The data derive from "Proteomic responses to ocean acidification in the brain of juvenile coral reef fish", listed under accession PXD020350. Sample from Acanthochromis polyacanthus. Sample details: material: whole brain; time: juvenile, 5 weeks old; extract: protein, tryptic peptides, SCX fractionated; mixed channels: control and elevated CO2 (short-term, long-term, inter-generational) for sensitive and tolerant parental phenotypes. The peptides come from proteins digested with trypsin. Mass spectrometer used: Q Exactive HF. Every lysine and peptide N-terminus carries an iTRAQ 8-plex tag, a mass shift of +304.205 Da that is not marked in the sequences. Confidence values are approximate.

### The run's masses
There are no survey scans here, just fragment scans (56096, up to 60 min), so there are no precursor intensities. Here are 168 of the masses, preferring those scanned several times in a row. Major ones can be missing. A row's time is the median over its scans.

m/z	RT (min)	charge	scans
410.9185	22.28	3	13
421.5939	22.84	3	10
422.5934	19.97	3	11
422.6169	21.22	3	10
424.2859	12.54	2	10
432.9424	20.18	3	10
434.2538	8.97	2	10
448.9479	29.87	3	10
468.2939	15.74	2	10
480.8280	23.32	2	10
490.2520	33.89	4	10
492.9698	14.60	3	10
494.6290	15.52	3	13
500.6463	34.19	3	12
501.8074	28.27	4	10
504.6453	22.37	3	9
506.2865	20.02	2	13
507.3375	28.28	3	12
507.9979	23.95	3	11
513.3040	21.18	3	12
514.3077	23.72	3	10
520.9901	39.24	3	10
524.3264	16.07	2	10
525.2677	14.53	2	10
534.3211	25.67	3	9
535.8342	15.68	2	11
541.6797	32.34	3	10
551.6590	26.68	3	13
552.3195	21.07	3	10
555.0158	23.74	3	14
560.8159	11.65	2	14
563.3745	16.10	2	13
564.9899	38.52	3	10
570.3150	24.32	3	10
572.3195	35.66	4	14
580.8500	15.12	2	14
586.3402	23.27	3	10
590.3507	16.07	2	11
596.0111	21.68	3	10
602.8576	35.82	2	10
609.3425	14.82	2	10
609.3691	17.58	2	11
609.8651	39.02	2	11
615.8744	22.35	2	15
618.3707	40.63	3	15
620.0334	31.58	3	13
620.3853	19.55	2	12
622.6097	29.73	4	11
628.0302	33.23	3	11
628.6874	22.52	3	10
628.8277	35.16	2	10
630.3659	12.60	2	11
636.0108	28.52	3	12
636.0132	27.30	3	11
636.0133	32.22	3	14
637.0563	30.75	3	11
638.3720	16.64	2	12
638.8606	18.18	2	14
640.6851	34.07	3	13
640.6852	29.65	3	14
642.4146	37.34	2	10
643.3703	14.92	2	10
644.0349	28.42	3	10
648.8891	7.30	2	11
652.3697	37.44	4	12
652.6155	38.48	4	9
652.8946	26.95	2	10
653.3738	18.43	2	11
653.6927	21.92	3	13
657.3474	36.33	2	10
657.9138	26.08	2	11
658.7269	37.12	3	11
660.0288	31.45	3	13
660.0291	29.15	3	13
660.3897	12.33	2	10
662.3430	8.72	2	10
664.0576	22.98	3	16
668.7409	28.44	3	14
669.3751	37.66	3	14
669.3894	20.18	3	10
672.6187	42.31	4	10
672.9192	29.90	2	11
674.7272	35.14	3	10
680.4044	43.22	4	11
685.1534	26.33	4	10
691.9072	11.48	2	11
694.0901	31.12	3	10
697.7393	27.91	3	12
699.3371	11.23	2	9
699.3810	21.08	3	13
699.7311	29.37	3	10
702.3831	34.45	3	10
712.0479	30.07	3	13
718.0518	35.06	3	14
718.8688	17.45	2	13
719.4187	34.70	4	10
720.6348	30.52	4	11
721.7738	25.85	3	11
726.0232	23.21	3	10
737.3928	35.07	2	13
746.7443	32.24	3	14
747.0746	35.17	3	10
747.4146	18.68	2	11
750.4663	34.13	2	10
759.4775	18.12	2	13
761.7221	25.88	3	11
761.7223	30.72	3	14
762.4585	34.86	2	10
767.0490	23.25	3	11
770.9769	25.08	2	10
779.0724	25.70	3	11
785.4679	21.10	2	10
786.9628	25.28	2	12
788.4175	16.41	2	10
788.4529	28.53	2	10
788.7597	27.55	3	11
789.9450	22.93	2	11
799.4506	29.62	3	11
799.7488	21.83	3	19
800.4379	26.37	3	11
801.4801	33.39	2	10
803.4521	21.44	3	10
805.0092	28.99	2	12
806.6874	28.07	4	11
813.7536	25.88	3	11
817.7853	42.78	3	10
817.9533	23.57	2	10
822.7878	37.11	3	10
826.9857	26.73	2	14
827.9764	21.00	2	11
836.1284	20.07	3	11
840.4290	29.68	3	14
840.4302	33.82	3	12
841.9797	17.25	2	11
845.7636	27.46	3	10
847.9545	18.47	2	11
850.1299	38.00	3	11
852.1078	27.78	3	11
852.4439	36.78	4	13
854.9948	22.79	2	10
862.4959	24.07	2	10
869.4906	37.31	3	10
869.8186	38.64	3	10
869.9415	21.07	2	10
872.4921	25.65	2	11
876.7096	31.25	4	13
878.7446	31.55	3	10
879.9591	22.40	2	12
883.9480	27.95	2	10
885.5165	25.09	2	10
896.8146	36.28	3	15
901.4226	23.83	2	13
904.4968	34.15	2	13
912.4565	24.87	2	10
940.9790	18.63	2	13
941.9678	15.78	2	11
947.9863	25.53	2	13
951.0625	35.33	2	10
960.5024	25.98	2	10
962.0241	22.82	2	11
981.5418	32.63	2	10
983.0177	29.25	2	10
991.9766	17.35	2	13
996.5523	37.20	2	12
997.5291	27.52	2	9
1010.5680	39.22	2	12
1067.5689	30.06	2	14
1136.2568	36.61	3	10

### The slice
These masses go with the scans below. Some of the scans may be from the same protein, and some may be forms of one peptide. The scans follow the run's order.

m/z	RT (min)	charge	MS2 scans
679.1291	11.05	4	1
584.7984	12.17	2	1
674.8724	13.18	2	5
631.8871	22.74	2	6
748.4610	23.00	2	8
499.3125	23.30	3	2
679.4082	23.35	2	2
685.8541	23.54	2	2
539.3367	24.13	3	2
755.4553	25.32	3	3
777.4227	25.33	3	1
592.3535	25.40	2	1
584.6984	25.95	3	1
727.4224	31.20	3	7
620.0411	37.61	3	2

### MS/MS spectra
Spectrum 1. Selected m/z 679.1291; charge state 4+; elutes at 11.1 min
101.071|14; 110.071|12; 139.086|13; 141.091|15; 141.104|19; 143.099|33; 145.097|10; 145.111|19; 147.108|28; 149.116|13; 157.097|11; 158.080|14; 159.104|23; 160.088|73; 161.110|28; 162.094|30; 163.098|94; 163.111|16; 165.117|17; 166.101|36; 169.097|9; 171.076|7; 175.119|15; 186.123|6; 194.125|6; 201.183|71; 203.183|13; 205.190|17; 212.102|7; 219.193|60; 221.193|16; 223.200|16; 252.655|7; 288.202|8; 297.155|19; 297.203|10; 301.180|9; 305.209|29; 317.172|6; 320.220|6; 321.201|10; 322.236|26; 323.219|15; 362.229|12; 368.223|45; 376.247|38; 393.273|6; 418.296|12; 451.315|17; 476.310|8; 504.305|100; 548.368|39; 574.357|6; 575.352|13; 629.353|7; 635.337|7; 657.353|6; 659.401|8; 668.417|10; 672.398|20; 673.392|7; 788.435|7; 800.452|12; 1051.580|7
Peak assignments: imm Q at 101.071, whole tag at 305.209, b1 at 376.247, y1 at 451.315, a2 at 476.310, b2 at 504.305, y2 at 548.368, y3-H2O at 659.401, b4 at 672.398, b5 at 800.452
ID: AQPAQTSSTSNPEKEPK selected as M+1, probability 0.85
Protein: Neuroendocrine convertase 1 (A0A3Q1ECJ1)

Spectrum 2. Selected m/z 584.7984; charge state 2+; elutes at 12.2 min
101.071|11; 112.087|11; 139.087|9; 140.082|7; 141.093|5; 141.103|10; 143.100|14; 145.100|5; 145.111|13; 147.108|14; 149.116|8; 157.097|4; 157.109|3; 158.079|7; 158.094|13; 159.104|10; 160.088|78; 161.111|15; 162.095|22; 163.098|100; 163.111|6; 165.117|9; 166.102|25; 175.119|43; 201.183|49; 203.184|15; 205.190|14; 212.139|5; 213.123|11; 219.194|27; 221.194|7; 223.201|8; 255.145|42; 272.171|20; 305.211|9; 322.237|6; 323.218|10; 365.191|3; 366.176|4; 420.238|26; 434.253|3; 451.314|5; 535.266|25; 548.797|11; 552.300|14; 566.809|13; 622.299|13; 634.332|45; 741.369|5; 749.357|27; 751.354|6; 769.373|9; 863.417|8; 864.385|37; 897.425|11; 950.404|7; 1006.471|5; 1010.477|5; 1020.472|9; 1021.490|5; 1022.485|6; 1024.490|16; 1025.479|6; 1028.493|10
Peak assignments: imm Q at 101.071, imm R-NH3 at 112.087, y1-H2O at 157.109, y1-NH3 at 158.094, y1 at 175.119, y2-NH3 at 255.145, y2 at 272.171, whole tag at 305.211, y6-H2O++ at 366.176, b1 at 420.238, b2 at 535.266, b3 at 622.299, y5 at 634.332, a4 at 741.369, y6 at 749.357, b4-H2O at 751.354, b4 at 769.373, b5 at 897.425
ID: DDSFQPR, probability 0.99
Protein: Neuroendocrine convertase 1 (A0A3Q1ECJ1)

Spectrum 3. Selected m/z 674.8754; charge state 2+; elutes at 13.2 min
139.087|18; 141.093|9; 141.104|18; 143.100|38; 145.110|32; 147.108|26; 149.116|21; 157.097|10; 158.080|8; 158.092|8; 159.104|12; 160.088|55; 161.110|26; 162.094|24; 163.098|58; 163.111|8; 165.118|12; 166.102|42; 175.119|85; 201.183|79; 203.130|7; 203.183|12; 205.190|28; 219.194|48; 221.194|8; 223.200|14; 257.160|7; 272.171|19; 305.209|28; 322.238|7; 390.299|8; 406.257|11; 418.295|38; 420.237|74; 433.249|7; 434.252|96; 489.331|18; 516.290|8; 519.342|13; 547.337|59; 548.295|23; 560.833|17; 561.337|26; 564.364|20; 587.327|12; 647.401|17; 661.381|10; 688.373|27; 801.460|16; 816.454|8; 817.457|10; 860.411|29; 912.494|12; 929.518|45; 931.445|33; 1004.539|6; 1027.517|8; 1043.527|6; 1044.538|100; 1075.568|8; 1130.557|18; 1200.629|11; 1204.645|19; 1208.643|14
Peak assignments: y1-NH3 at 158.092, y1 at 175.119, y2-NH3 at 257.160, b1 at 420.237, y5 at 516.290, b2 at 548.295, y6 at 587.327, b3 at 661.381, y7 at 688.373, y8 at 801.460, y9-NH3 at 912.494, y9 at 929.518, b7 at 1004.539, b8 at 1075.568
ID: DQITAGNAVR, probability 0.99
Protein: PurE domain-containing protein (A0A3Q1FVH4)

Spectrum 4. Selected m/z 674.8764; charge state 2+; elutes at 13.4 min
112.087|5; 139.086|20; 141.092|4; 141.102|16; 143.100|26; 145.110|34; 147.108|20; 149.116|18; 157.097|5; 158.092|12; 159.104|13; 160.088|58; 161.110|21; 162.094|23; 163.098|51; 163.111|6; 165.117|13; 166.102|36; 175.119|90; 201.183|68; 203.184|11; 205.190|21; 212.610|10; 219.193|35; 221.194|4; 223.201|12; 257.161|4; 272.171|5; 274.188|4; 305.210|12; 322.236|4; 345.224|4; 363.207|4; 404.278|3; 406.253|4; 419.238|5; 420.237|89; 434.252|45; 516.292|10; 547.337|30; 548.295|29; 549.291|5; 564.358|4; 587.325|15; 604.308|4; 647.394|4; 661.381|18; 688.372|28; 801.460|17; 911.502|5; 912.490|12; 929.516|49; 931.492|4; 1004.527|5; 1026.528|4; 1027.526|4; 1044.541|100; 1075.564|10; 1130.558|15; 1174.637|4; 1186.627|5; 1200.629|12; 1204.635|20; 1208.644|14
The same precursor as scan 3 and at about the same time. Recurring here: scan 3's b7, b8, y1, y5, y6, y7, y8 and y9.
Peak assignments: imm R-NH3 at 112.087, y1-NH3 at 158.092, y1 at 175.119, y2-NH3 at 257.161, y2 at 274.188, whole tag at 305.210, y3 at 345.224, b1 at 420.237, y5 at 516.292, b2 at 548.295, y6 at 587.325, b3 at 661.381, y7 at 688.372, y8 at 801.460, y9-H2O at 911.502, y9-NH3 at 912.490, y9 at 929.516, b7 at 1004.527, b8 at 1075.564, b9 at 1174.637
ID: DQITAGNAVR, probability 0.99
Protein: PurE domain-containing protein (A0A3Q1FVH4)

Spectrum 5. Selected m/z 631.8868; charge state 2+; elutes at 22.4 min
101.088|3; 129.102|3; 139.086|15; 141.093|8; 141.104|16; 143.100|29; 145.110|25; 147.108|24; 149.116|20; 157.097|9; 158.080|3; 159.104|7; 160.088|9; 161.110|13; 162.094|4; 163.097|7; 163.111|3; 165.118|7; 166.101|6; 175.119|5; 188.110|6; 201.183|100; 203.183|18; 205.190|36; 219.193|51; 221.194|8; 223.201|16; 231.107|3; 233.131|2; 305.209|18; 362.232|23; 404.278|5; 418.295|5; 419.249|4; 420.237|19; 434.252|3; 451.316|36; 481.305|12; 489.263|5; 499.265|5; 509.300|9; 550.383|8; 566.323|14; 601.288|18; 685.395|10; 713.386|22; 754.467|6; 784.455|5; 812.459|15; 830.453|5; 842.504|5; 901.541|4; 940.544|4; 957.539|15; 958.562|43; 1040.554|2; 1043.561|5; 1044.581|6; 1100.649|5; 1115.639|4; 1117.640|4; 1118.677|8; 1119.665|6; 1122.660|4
Peak assignments: no assignments
ID: no reliable match

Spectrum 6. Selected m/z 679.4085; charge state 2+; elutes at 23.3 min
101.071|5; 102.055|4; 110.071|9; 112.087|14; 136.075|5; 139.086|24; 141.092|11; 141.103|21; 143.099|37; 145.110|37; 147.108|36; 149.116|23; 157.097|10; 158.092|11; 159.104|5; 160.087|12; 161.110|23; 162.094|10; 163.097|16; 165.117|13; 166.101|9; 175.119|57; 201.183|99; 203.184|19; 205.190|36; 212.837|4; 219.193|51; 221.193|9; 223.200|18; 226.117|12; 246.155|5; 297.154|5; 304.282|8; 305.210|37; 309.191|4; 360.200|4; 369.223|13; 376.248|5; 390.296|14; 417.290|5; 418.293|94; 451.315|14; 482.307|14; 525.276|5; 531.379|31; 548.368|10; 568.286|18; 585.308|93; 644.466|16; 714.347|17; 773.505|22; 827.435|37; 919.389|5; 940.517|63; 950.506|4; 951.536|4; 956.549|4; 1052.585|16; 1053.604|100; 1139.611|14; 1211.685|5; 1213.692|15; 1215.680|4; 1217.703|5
Peak assignments: imm Q at 101.071, imm E at 102.055, imm R-NH3 at 112.087, y1-NH3 at 158.092, y1 at 175.119, internal PQA at 297.154, whole tag at 305.210, y4 at 360.200, a1 at 390.296, b1 at 418.293, b2 at 531.379, y6-NH3 at 568.286, y6 at 585.308, b3 at 644.466, y7 at 714.347, b4 at 773.505, y8 at 827.435, y9 at 940.517
ID: LLLEPQAGGR, probability 0.99
Protein: PurE domain-containing protein (A0A3Q1FVH4)

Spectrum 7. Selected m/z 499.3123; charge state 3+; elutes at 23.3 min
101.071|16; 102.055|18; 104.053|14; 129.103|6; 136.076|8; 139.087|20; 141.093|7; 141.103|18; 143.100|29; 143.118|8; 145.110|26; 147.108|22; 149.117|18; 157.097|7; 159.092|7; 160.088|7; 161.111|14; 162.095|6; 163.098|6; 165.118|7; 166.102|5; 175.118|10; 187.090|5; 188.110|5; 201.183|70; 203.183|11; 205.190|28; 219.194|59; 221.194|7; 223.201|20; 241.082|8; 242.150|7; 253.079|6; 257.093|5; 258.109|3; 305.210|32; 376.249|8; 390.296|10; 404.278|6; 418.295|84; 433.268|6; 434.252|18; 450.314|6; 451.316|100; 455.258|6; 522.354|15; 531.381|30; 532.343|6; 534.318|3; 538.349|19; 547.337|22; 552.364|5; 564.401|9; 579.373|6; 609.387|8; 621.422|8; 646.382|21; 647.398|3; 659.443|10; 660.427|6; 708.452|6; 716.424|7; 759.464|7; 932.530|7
Peak assignments: imm Q at 101.071, imm E at 102.055, whole tag at 305.210, a1 at 390.296, b1 at 418.295, y1 at 451.316, b2 at 531.381, y2 at 564.401, y3 at 621.422, b3 at 659.443, y4 at 708.452, b6 at 932.530
ID: LLQESGIK, probability 0.99
Protein: PurE domain-containing protein (A0A3Q1FVH4)

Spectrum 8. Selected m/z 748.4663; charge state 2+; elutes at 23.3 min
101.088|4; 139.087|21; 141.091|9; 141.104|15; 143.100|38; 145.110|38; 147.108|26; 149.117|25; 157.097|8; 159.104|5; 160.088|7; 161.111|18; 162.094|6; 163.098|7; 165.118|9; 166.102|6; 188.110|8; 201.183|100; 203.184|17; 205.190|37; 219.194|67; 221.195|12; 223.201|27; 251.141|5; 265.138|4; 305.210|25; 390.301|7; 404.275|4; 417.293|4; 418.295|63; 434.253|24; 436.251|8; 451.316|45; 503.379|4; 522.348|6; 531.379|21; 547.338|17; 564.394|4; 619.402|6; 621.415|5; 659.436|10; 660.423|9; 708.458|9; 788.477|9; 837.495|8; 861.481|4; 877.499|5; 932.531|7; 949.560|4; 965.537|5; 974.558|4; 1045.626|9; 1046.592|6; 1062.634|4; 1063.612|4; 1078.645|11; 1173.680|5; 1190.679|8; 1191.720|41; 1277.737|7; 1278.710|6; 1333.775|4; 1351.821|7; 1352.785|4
Same neutral mass as scan 7, in a different charge state and at about the same time. The peaks in common include that scan's b1, b2, b3, b6, y1, y2, y3 and y4.
Peak assignments: whole tag at 305.210, a1 at 390.301, b1 at 418.295, y1 at 451.316, a2 at 503.379, b2 at 531.379, y2 at 564.394, y3 at 621.415, b3 at 659.436, y4 at 708.458, b4 at 788.477, y5 at 837.495, b6 at 932.531, b7 at 1045.626, y7 at 1078.645
ID: LLQESGIK, probability 0.99
Protein: PurE domain-containing protein (A0A3Q1FVH4)

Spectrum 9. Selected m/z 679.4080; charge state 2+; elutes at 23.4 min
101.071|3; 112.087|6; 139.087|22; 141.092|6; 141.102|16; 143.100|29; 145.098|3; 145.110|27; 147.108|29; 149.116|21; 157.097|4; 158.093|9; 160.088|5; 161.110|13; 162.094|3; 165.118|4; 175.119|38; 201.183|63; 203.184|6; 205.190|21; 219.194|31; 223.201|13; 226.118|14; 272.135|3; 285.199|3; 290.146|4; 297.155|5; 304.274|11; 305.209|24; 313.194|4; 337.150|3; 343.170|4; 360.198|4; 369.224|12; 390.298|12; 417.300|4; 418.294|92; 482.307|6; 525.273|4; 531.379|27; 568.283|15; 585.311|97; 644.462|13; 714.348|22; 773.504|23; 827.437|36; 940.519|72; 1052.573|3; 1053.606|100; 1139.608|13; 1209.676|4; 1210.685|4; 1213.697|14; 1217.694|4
Same precursor as scan 6 and at about the same time. The peaks in common include that scan's b3, b4, y1, y4, y6, y7, y8 and y9.
Peak assignments: imm Q at 101.071, imm R-NH3 at 112.087, y1-NH3 at 158.093, y1 at 175.119, internal PQ at 226.118, y3-NH3 at 272.135, internal PQA at 297.155, y4-NH3 at 343.170, y4 at 360.198, a1 at 390.298, b1 at 418.294, b2 at 531.379, y6-NH3 at 568.283, y6 at 585.311, b3 at 644.462, y7 at 714.348, b4 at 773.504, y8 at 827.437, y9 at 940.519
ID: LLLEPQAGGR, probability 0.99
Protein: PurE domain-containing protein (A0A3Q1FVH4)

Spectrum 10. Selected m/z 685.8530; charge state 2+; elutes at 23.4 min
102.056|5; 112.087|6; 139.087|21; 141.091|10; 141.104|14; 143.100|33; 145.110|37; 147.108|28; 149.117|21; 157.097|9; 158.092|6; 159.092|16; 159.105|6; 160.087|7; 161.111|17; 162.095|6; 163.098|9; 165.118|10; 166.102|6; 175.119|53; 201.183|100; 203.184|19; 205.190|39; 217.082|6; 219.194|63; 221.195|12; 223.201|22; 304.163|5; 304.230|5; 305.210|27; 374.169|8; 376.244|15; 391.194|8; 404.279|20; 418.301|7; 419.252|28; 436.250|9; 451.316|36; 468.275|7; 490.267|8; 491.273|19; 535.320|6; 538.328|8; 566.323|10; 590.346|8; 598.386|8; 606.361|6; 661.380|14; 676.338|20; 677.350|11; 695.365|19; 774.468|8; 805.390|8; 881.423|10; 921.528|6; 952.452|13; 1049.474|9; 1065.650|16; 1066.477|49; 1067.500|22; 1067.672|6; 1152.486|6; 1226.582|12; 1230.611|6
Peak assignments: imm E at 102.056, imm R-NH3 at 112.087, y1-NH3 at 158.092, imm W at 159.092, y1 at 175.119, y2 at 304.163, whole tag at 305.210, y3-NH3 at 374.169, y3 at 391.194, b1 at 419.252, y4 at 490.267, a2 at 538.328, b2 at 566.323, y5 at 676.338, precursor-NH3++ at 677.350, b3 at 695.365, y6 at 805.390, y7 at 952.452
ID: NFEWVSER, probability 0.99
Protein: PurE domain-containing protein (A0A3Q1FVH4)

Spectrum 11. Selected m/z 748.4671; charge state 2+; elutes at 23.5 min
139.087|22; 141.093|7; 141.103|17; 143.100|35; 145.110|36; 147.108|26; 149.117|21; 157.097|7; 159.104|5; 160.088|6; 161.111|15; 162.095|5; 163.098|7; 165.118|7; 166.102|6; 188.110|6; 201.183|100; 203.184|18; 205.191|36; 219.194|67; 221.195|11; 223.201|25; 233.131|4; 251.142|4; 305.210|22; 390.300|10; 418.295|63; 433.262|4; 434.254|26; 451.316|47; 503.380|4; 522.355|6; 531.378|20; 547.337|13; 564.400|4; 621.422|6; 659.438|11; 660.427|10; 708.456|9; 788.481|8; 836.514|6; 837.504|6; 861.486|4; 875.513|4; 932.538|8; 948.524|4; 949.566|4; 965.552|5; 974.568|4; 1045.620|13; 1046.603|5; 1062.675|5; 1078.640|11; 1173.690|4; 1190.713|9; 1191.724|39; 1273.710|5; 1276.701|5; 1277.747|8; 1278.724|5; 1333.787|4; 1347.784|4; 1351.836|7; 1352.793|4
The same precursor as scan 8 and at about the same time. Shared peaks include that scan's b6, b7, y1, y2, y3, y4, y5 and y7.
Peak assignments: whole tag at 305.210, a1 at 390.300, b1 at 418.295, y1 at 451.316, a2 at 503.380, b2 at 531.378, y2 at 564.400, y3 at 621.422, b3 at 659.438, y4 at 708.456, b4 at 788.481, y5 at 837.504, b5 at 875.513, b6 at 932.538, y6-NH3 at 948.524, y6 at 965.552, b7 at 1045.620, y7 at 1078.640
ID: LLQESGIK, probability 0.99
Protein: PurE domain-containing protein (A0A3Q1FVH4)

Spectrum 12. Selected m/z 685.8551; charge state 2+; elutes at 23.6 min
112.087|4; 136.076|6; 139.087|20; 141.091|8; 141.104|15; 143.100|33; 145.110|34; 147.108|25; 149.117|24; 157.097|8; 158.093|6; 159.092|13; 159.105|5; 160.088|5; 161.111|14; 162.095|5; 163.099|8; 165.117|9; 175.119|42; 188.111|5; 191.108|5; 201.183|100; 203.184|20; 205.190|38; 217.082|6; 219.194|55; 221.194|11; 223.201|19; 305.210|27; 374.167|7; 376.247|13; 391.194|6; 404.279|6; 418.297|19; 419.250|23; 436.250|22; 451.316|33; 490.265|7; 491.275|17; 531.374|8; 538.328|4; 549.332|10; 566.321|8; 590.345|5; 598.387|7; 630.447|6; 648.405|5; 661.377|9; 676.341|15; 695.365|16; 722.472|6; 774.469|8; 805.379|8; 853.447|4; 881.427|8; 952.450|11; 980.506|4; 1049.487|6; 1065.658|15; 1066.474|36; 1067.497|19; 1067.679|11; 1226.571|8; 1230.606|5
Same precursor as scan 10 and at about the same time. Recurring here: that scan's b2, b3, y1, y3, y4, y5, y6 and y7.
Peak assignments: imm R-NH3 at 112.087, y1-NH3 at 158.093, imm W at 159.092, y1 at 175.119, whole tag at 305.210, y3-NH3 at 374.167, y3 at 391.194, b1 at 419.250, y4 at 490.265, a2 at 538.328, b2 at 566.321, y5 at 676.341, b3 at 695.365, y6 at 805.379, y7 at 952.450, b5 at 980.506
ID: NFEWVSER, probability 0.99
Protein: PurE domain-containing protein (A0A3Q1FVH4)

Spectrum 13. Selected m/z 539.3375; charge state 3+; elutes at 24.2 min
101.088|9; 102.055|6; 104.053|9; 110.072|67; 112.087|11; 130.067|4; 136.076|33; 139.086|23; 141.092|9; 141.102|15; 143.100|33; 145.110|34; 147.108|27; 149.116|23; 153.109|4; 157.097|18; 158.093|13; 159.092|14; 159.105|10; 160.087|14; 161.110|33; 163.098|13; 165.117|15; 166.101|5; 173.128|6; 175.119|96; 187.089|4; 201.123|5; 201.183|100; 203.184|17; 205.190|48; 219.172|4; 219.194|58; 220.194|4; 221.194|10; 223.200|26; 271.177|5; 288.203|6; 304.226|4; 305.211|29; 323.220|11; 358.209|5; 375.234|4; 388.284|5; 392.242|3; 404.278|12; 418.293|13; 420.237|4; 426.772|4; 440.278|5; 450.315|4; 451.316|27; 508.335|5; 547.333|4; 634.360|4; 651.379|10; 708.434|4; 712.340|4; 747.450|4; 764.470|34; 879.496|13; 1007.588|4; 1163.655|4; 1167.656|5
Peak assignments: imm R-NH3 at 112.087, imm Y at 136.076, y1-NH3 at 158.093, y1 at 175.119, y2-NH3 at 271.177, y2 at 288.203, whole tag at 305.211, y3-NH3 at 358.209, y3 at 375.234, b2++ at 426.772, y5-NH3 at 634.360, y5 at 651.379, y6-NH3 at 747.450, y6 at 764.470, y7 at 879.496
ID: KDLLYSIR, probability 0.99
Protein: Large ribosomal subunit protein uL29 (A0A3Q1FVI9)

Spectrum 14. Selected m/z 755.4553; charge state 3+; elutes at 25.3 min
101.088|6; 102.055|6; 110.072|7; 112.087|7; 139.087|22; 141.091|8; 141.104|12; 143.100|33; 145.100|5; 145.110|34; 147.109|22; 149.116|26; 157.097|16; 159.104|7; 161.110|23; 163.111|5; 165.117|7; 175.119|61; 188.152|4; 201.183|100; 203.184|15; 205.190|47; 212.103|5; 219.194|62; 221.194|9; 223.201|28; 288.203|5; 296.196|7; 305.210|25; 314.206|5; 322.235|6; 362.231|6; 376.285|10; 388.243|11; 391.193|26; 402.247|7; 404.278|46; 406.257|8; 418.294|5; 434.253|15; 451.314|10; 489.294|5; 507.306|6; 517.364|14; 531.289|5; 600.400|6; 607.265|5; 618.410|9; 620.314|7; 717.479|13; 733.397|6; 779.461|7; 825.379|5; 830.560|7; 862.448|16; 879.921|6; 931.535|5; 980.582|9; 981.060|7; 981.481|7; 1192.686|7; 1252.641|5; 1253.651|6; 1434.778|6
Peak assignments: imm E at 102.055, imm R-NH3 at 112.087, y1 at 175.119, y2 at 288.203, internal LTV-H2O at 296.196, whole tag at 305.210, internal LTV at 314.206, a1 at 376.285, y3 at 402.247, b1 at 404.278, b2 at 517.364, y4 at 531.289, b3-H2O at 600.400, b3 at 618.410, b4 at 717.479, b5 at 830.560, b12-NH3++ at 980.582, y7 at 1192.686, y9 at 1434.778
ID: VLTVINQTQKENLR, probability 0.99
Protein: Large ribosomal subunit protein uL29 (A0A3Q1FVI9)

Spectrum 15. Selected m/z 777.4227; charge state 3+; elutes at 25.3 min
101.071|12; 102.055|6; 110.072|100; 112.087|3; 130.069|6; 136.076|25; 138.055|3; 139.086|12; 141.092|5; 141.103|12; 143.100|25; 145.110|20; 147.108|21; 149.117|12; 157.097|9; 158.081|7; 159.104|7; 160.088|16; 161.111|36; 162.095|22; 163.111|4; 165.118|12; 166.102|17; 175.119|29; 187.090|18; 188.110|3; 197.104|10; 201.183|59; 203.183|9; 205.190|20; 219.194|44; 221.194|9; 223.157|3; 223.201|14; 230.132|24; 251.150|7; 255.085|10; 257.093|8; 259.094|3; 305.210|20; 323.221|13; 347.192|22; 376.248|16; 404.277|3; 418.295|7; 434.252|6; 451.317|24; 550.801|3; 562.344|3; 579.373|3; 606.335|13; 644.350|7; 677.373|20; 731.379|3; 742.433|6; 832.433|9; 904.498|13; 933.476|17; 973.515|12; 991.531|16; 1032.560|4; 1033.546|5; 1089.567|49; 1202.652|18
Peak assignments: imm Q at 101.071, imm E at 102.055, imm H at 110.072, imm R-NH3 at 112.087, y1 at 175.119, whole tag at 305.210, b1 at 376.248, b3 at 606.335, y5 at 644.350, b4 at 677.373, y6 at 731.379, y7 at 832.433, b6 at 904.498, y8 at 933.476, b7-H2O at 973.515, b7 at 991.531, y9 at 1032.560, y10 at 1089.567, y11 at 1202.652
ID: ATEAVQSHLGVTTSPVWSR, probability 0.90
Protein: Protoporphyrinogen oxidase (A0A3Q1GG41)

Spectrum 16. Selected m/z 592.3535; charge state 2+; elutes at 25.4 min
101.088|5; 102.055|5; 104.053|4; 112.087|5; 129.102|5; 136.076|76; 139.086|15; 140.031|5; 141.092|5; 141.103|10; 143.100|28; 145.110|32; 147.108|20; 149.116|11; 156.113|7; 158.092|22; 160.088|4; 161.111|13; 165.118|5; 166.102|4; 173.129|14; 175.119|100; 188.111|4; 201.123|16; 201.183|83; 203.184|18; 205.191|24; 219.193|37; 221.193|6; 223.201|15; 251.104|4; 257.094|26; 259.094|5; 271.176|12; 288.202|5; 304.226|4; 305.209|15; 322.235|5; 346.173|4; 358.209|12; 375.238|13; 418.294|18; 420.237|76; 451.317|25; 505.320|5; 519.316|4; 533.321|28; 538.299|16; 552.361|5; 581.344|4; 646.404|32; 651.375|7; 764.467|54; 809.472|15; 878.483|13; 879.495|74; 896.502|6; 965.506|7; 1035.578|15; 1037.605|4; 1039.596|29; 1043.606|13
Against scan 13, the neutral mass is about 432.30 Da lighter. Shared peaks include that scan's y1, y2, y3, y5 and y6.
Peak assignments: imm R-NH3 at 112.087, imm Y at 136.076, y1-NH3 at 158.092, internal SI-CO at 173.129, y1 at 175.119, internal SI at 201.123, internal YS at 251.104, y2-NH3 at 271.176, y2 at 288.202, whole tag at 305.209, y3-NH3 at 358.209, y3 at 375.238, b1 at 420.237, a2 at 505.320, b2 at 533.321, y4 at 538.299, b3 at 646.404, y5 at 651.375, y6 at 764.467, b4 at 809.472, b5-H2O at 878.483, b5 at 896.502
ID: DLLYSIR, probability 0.99
Protein: Large ribosomal subunit protein uL29 (A0A3Q1FVI9)

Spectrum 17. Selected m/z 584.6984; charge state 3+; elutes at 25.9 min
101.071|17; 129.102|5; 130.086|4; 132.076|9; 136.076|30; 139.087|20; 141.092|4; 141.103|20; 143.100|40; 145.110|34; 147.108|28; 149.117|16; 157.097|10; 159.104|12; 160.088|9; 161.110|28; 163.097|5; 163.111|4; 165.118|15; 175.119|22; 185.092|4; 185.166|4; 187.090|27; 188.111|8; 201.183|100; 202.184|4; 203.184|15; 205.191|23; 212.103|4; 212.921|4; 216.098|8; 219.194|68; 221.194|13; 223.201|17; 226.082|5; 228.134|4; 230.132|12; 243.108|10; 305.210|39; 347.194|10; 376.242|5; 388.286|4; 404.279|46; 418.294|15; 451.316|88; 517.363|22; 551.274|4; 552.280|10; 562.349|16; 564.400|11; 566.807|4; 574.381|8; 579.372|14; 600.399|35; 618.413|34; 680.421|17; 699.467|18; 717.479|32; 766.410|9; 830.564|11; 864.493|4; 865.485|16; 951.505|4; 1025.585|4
Relative to scan 14, the neutral mass is about 512.27 Da lighter. Recurring here: scan 14's b1, b2, b3, b4 and b5. Moved by the same mass: that scan's y7 to 680.421 (y3 here).
Peak assignments: imm Q at 101.071, whole tag at 305.210, b1 at 404.279, y1 at 451.316, b2 at 517.363, y2-NH3 at 562.349, y2 at 579.372, b3-H2O at 600.399, b3 at 618.413, y3 at 680.421, b4-H2O at 699.467, b4 at 717.479, b5 at 830.564
ID: VLTVINQTQK, probability 0.99
Protein: Large ribosomal subunit protein uL29 (A0A3Q1FVI9)

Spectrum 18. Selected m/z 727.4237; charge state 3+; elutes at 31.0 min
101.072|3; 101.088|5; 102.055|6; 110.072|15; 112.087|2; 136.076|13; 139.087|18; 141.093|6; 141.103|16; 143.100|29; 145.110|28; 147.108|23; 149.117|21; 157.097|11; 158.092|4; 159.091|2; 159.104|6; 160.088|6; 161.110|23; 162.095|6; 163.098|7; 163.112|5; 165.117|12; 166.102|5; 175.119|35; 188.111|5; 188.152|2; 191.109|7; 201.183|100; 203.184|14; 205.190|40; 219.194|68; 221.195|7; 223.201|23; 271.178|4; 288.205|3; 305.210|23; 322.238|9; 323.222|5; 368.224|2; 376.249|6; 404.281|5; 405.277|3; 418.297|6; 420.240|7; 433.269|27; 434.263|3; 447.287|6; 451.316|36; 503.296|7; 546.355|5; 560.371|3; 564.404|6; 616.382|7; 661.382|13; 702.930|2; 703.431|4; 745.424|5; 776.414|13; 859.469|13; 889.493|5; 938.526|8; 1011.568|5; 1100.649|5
Peak assignments: imm Q at 101.072, imm E at 102.055, imm R-NH3 at 112.087, y1-NH3 at 158.092, y1 at 175.119, y2-NH3 at 271.178, y2 at 288.205, a1 at 405.277, b1 at 433.269, y4 at 503.296, b2 at 546.355, y5 at 616.382, b3 at 661.382, y9++ at 702.930, y6 at 745.424, b4 at 776.414, y7 at 859.469, b5 at 889.493, b11-NH3++ at 938.526
ID: QLDDLKNELSQLR, probability 0.99
Protein: Large ribosomal subunit protein uL29 (A0A3Q1FVI9)

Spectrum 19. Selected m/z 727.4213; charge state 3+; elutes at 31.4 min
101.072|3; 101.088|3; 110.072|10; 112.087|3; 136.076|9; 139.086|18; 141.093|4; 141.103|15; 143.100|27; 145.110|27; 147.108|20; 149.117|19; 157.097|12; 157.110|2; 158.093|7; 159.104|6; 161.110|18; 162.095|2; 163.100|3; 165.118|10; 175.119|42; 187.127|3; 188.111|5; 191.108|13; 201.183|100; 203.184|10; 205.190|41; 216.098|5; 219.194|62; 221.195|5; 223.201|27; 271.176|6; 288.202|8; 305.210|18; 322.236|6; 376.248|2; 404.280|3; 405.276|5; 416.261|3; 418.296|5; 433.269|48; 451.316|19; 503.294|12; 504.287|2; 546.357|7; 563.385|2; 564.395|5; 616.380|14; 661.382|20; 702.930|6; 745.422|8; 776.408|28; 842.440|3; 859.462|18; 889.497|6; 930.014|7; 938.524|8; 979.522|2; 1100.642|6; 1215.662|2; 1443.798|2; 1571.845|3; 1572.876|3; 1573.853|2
The same precursor as scan 18 and at about the same time. Recurring here: scan 18's b5, y1, y2, y4, y5, y6, y7 and y9++.
Peak assignments: imm Q at 101.072, imm R-NH3 at 112.087, y1-H2O at 157.110, y1-NH3 at 158.093, y1 at 175.119, y2-NH3 at 271.176, y2 at 288.202, a1 at 405.276, y3 at 416.261, b1 at 433.269, y4 at 503.294, b2 at 546.357, y5 at 616.380, b3 at 661.382, y9++ at 702.930, y6 at 745.422, b4 at 776.408, y7-NH3 at 842.440, y7 at 859.462, b5 at 889.497, b11-NH3++ at 938.524
ID: QLDDLKNELSQLR, probability 0.99
Protein: Large ribosomal subunit protein uL29 (A0A3Q1FVI9)

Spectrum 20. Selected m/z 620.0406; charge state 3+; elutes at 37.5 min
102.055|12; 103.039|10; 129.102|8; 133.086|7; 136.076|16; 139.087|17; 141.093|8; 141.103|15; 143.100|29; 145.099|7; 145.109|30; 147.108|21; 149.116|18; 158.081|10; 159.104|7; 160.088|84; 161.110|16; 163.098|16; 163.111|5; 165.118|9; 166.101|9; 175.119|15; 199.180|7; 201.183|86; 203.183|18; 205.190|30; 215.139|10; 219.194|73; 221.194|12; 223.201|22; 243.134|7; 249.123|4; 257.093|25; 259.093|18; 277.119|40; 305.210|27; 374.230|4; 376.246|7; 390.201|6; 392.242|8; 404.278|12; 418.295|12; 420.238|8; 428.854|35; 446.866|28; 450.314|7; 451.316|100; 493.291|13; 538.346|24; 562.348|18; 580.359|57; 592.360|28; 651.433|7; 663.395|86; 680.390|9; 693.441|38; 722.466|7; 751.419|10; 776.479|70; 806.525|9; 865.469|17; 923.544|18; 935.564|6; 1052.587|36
Peak assignments: imm E at 102.055, whole tag at 305.210, internal IFE at 390.201, b1 at 392.242, y1 at 451.316, b2 at 493.291, y2-H2O at 562.348, y2 at 580.359, b3 at 592.360, b4 at 663.395, y3 at 693.441, b5 at 776.479, y4 at 806.525, b6 at 923.544, y5 at 935.564, b7 at 1052.587
ID: STVAIFEILEK, probability 0.99
Protein: PurE domain-containing protein (A0A3Q1FVH4)

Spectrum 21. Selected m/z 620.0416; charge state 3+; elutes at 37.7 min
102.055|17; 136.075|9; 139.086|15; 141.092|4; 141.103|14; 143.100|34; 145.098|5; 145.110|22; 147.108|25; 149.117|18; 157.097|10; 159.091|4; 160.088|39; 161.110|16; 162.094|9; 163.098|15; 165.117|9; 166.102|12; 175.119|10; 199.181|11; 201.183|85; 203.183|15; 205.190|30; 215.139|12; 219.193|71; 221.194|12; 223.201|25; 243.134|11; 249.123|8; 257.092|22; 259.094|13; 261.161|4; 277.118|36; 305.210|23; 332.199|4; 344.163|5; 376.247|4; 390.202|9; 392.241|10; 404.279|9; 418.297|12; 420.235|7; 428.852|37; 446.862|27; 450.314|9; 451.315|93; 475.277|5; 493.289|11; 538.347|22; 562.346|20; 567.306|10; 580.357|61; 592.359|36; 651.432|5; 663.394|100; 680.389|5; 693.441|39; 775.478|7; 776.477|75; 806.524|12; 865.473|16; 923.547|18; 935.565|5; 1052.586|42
The same precursor as scan 20 and at about the same time. Recurring here: that scan's b5, b6, b7, y1, y2, y3, y4 and y5.
Peak assignments: imm E at 102.055, whole tag at 305.210, internal IFE at 390.202, b1 at 392.241, y1 at 451.315, b2-H2O at 475.277, b2 at 493.289, y2-H2O at 562.346, y2 at 580.357, b3 at 592.359, b4 at 663.394, y3 at 693.441, b5 at 776.477, y4 at 806.524, b6 at 923.547, y5 at 935.565, b7 at 1052.586
ID: STVAIFEILEK, probability 0.99
Protein: PurE domain-containing protein (A0A3Q1FVH4)

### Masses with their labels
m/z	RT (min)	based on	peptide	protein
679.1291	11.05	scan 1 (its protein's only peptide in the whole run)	AQPAQTSSTSNPEKEPK selected as M+1	Neuroendocrine convertase 1 (A0A3Q1ECJ1) (rests on one peptide)
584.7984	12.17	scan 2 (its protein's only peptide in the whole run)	DDSFQPR	Neuroendocrine convertase 1 (A0A3Q1ECJ1) (rests on one peptide)
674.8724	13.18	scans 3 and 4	DQITAGNAVR	PurE domain-containing protein (A0A3Q1FVH4)
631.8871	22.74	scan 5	unassigned	-
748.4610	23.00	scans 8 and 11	LLQESGIK	PurE domain-containing protein (A0A3Q1FVH4)
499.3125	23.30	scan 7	LLQESGIK	PurE domain-containing protein (A0A3Q1FVH4)
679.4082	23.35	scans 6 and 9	LLLEPQAGGR	PurE domain-containing protein (A0A3Q1FVH4)
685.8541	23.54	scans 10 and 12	NFEWVSER	PurE domain-containing protein (A0A3Q1FVH4)
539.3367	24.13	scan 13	KDLLYSIR	Large ribosomal subunit protein uL29 (A0A3Q1FVI9)
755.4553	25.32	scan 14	VLTVINQTQKENLR	Large ribosomal subunit protein uL29 (A0A3Q1FVI9)
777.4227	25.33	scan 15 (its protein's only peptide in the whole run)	ATEAVQSHLGVTTSPVWSR	Protoporphyrinogen oxidase (A0A3Q1GG41) (rests on one peptide)
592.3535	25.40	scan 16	DLLYSIR	Large ribosomal subunit protein uL29 (A0A3Q1FVI9)
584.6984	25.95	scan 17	VLTVINQTQK	Large ribosomal subunit protein uL29 (A0A3Q1FVI9)
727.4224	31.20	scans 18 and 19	QLDDLKNELSQLR	Large ribosomal subunit protein uL29 (A0A3Q1FVI9)
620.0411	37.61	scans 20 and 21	STVAIFEILEK	PurE domain-containing protein (A0A3Q1FVH4)

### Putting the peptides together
- Scans 1 and 2: 2 peptides of Neuroendocrine convertase 1 (A0A3Q1ECJ1). These scans cover residues 478-484 and 646-662 of its 779 residues.
- Scans 3, 4, 6, 7, 8, 9, 10, 11, 12, 20 and 21: 5 peptides of PurE domain-containing protein (A0A3Q1FVH4). These scans cover residues 712-721, 742-749, 843-853, 923-930 and 933-942 of its 1100 residues.
- Scans 13, 14, 16, 17, 18 and 19: 5 peptides of Large ribosomal subunit protein uL29 (A0A3Q1FVI9). These scans cover residues 48-60, 85-98 and 138-145 of its 151 residues.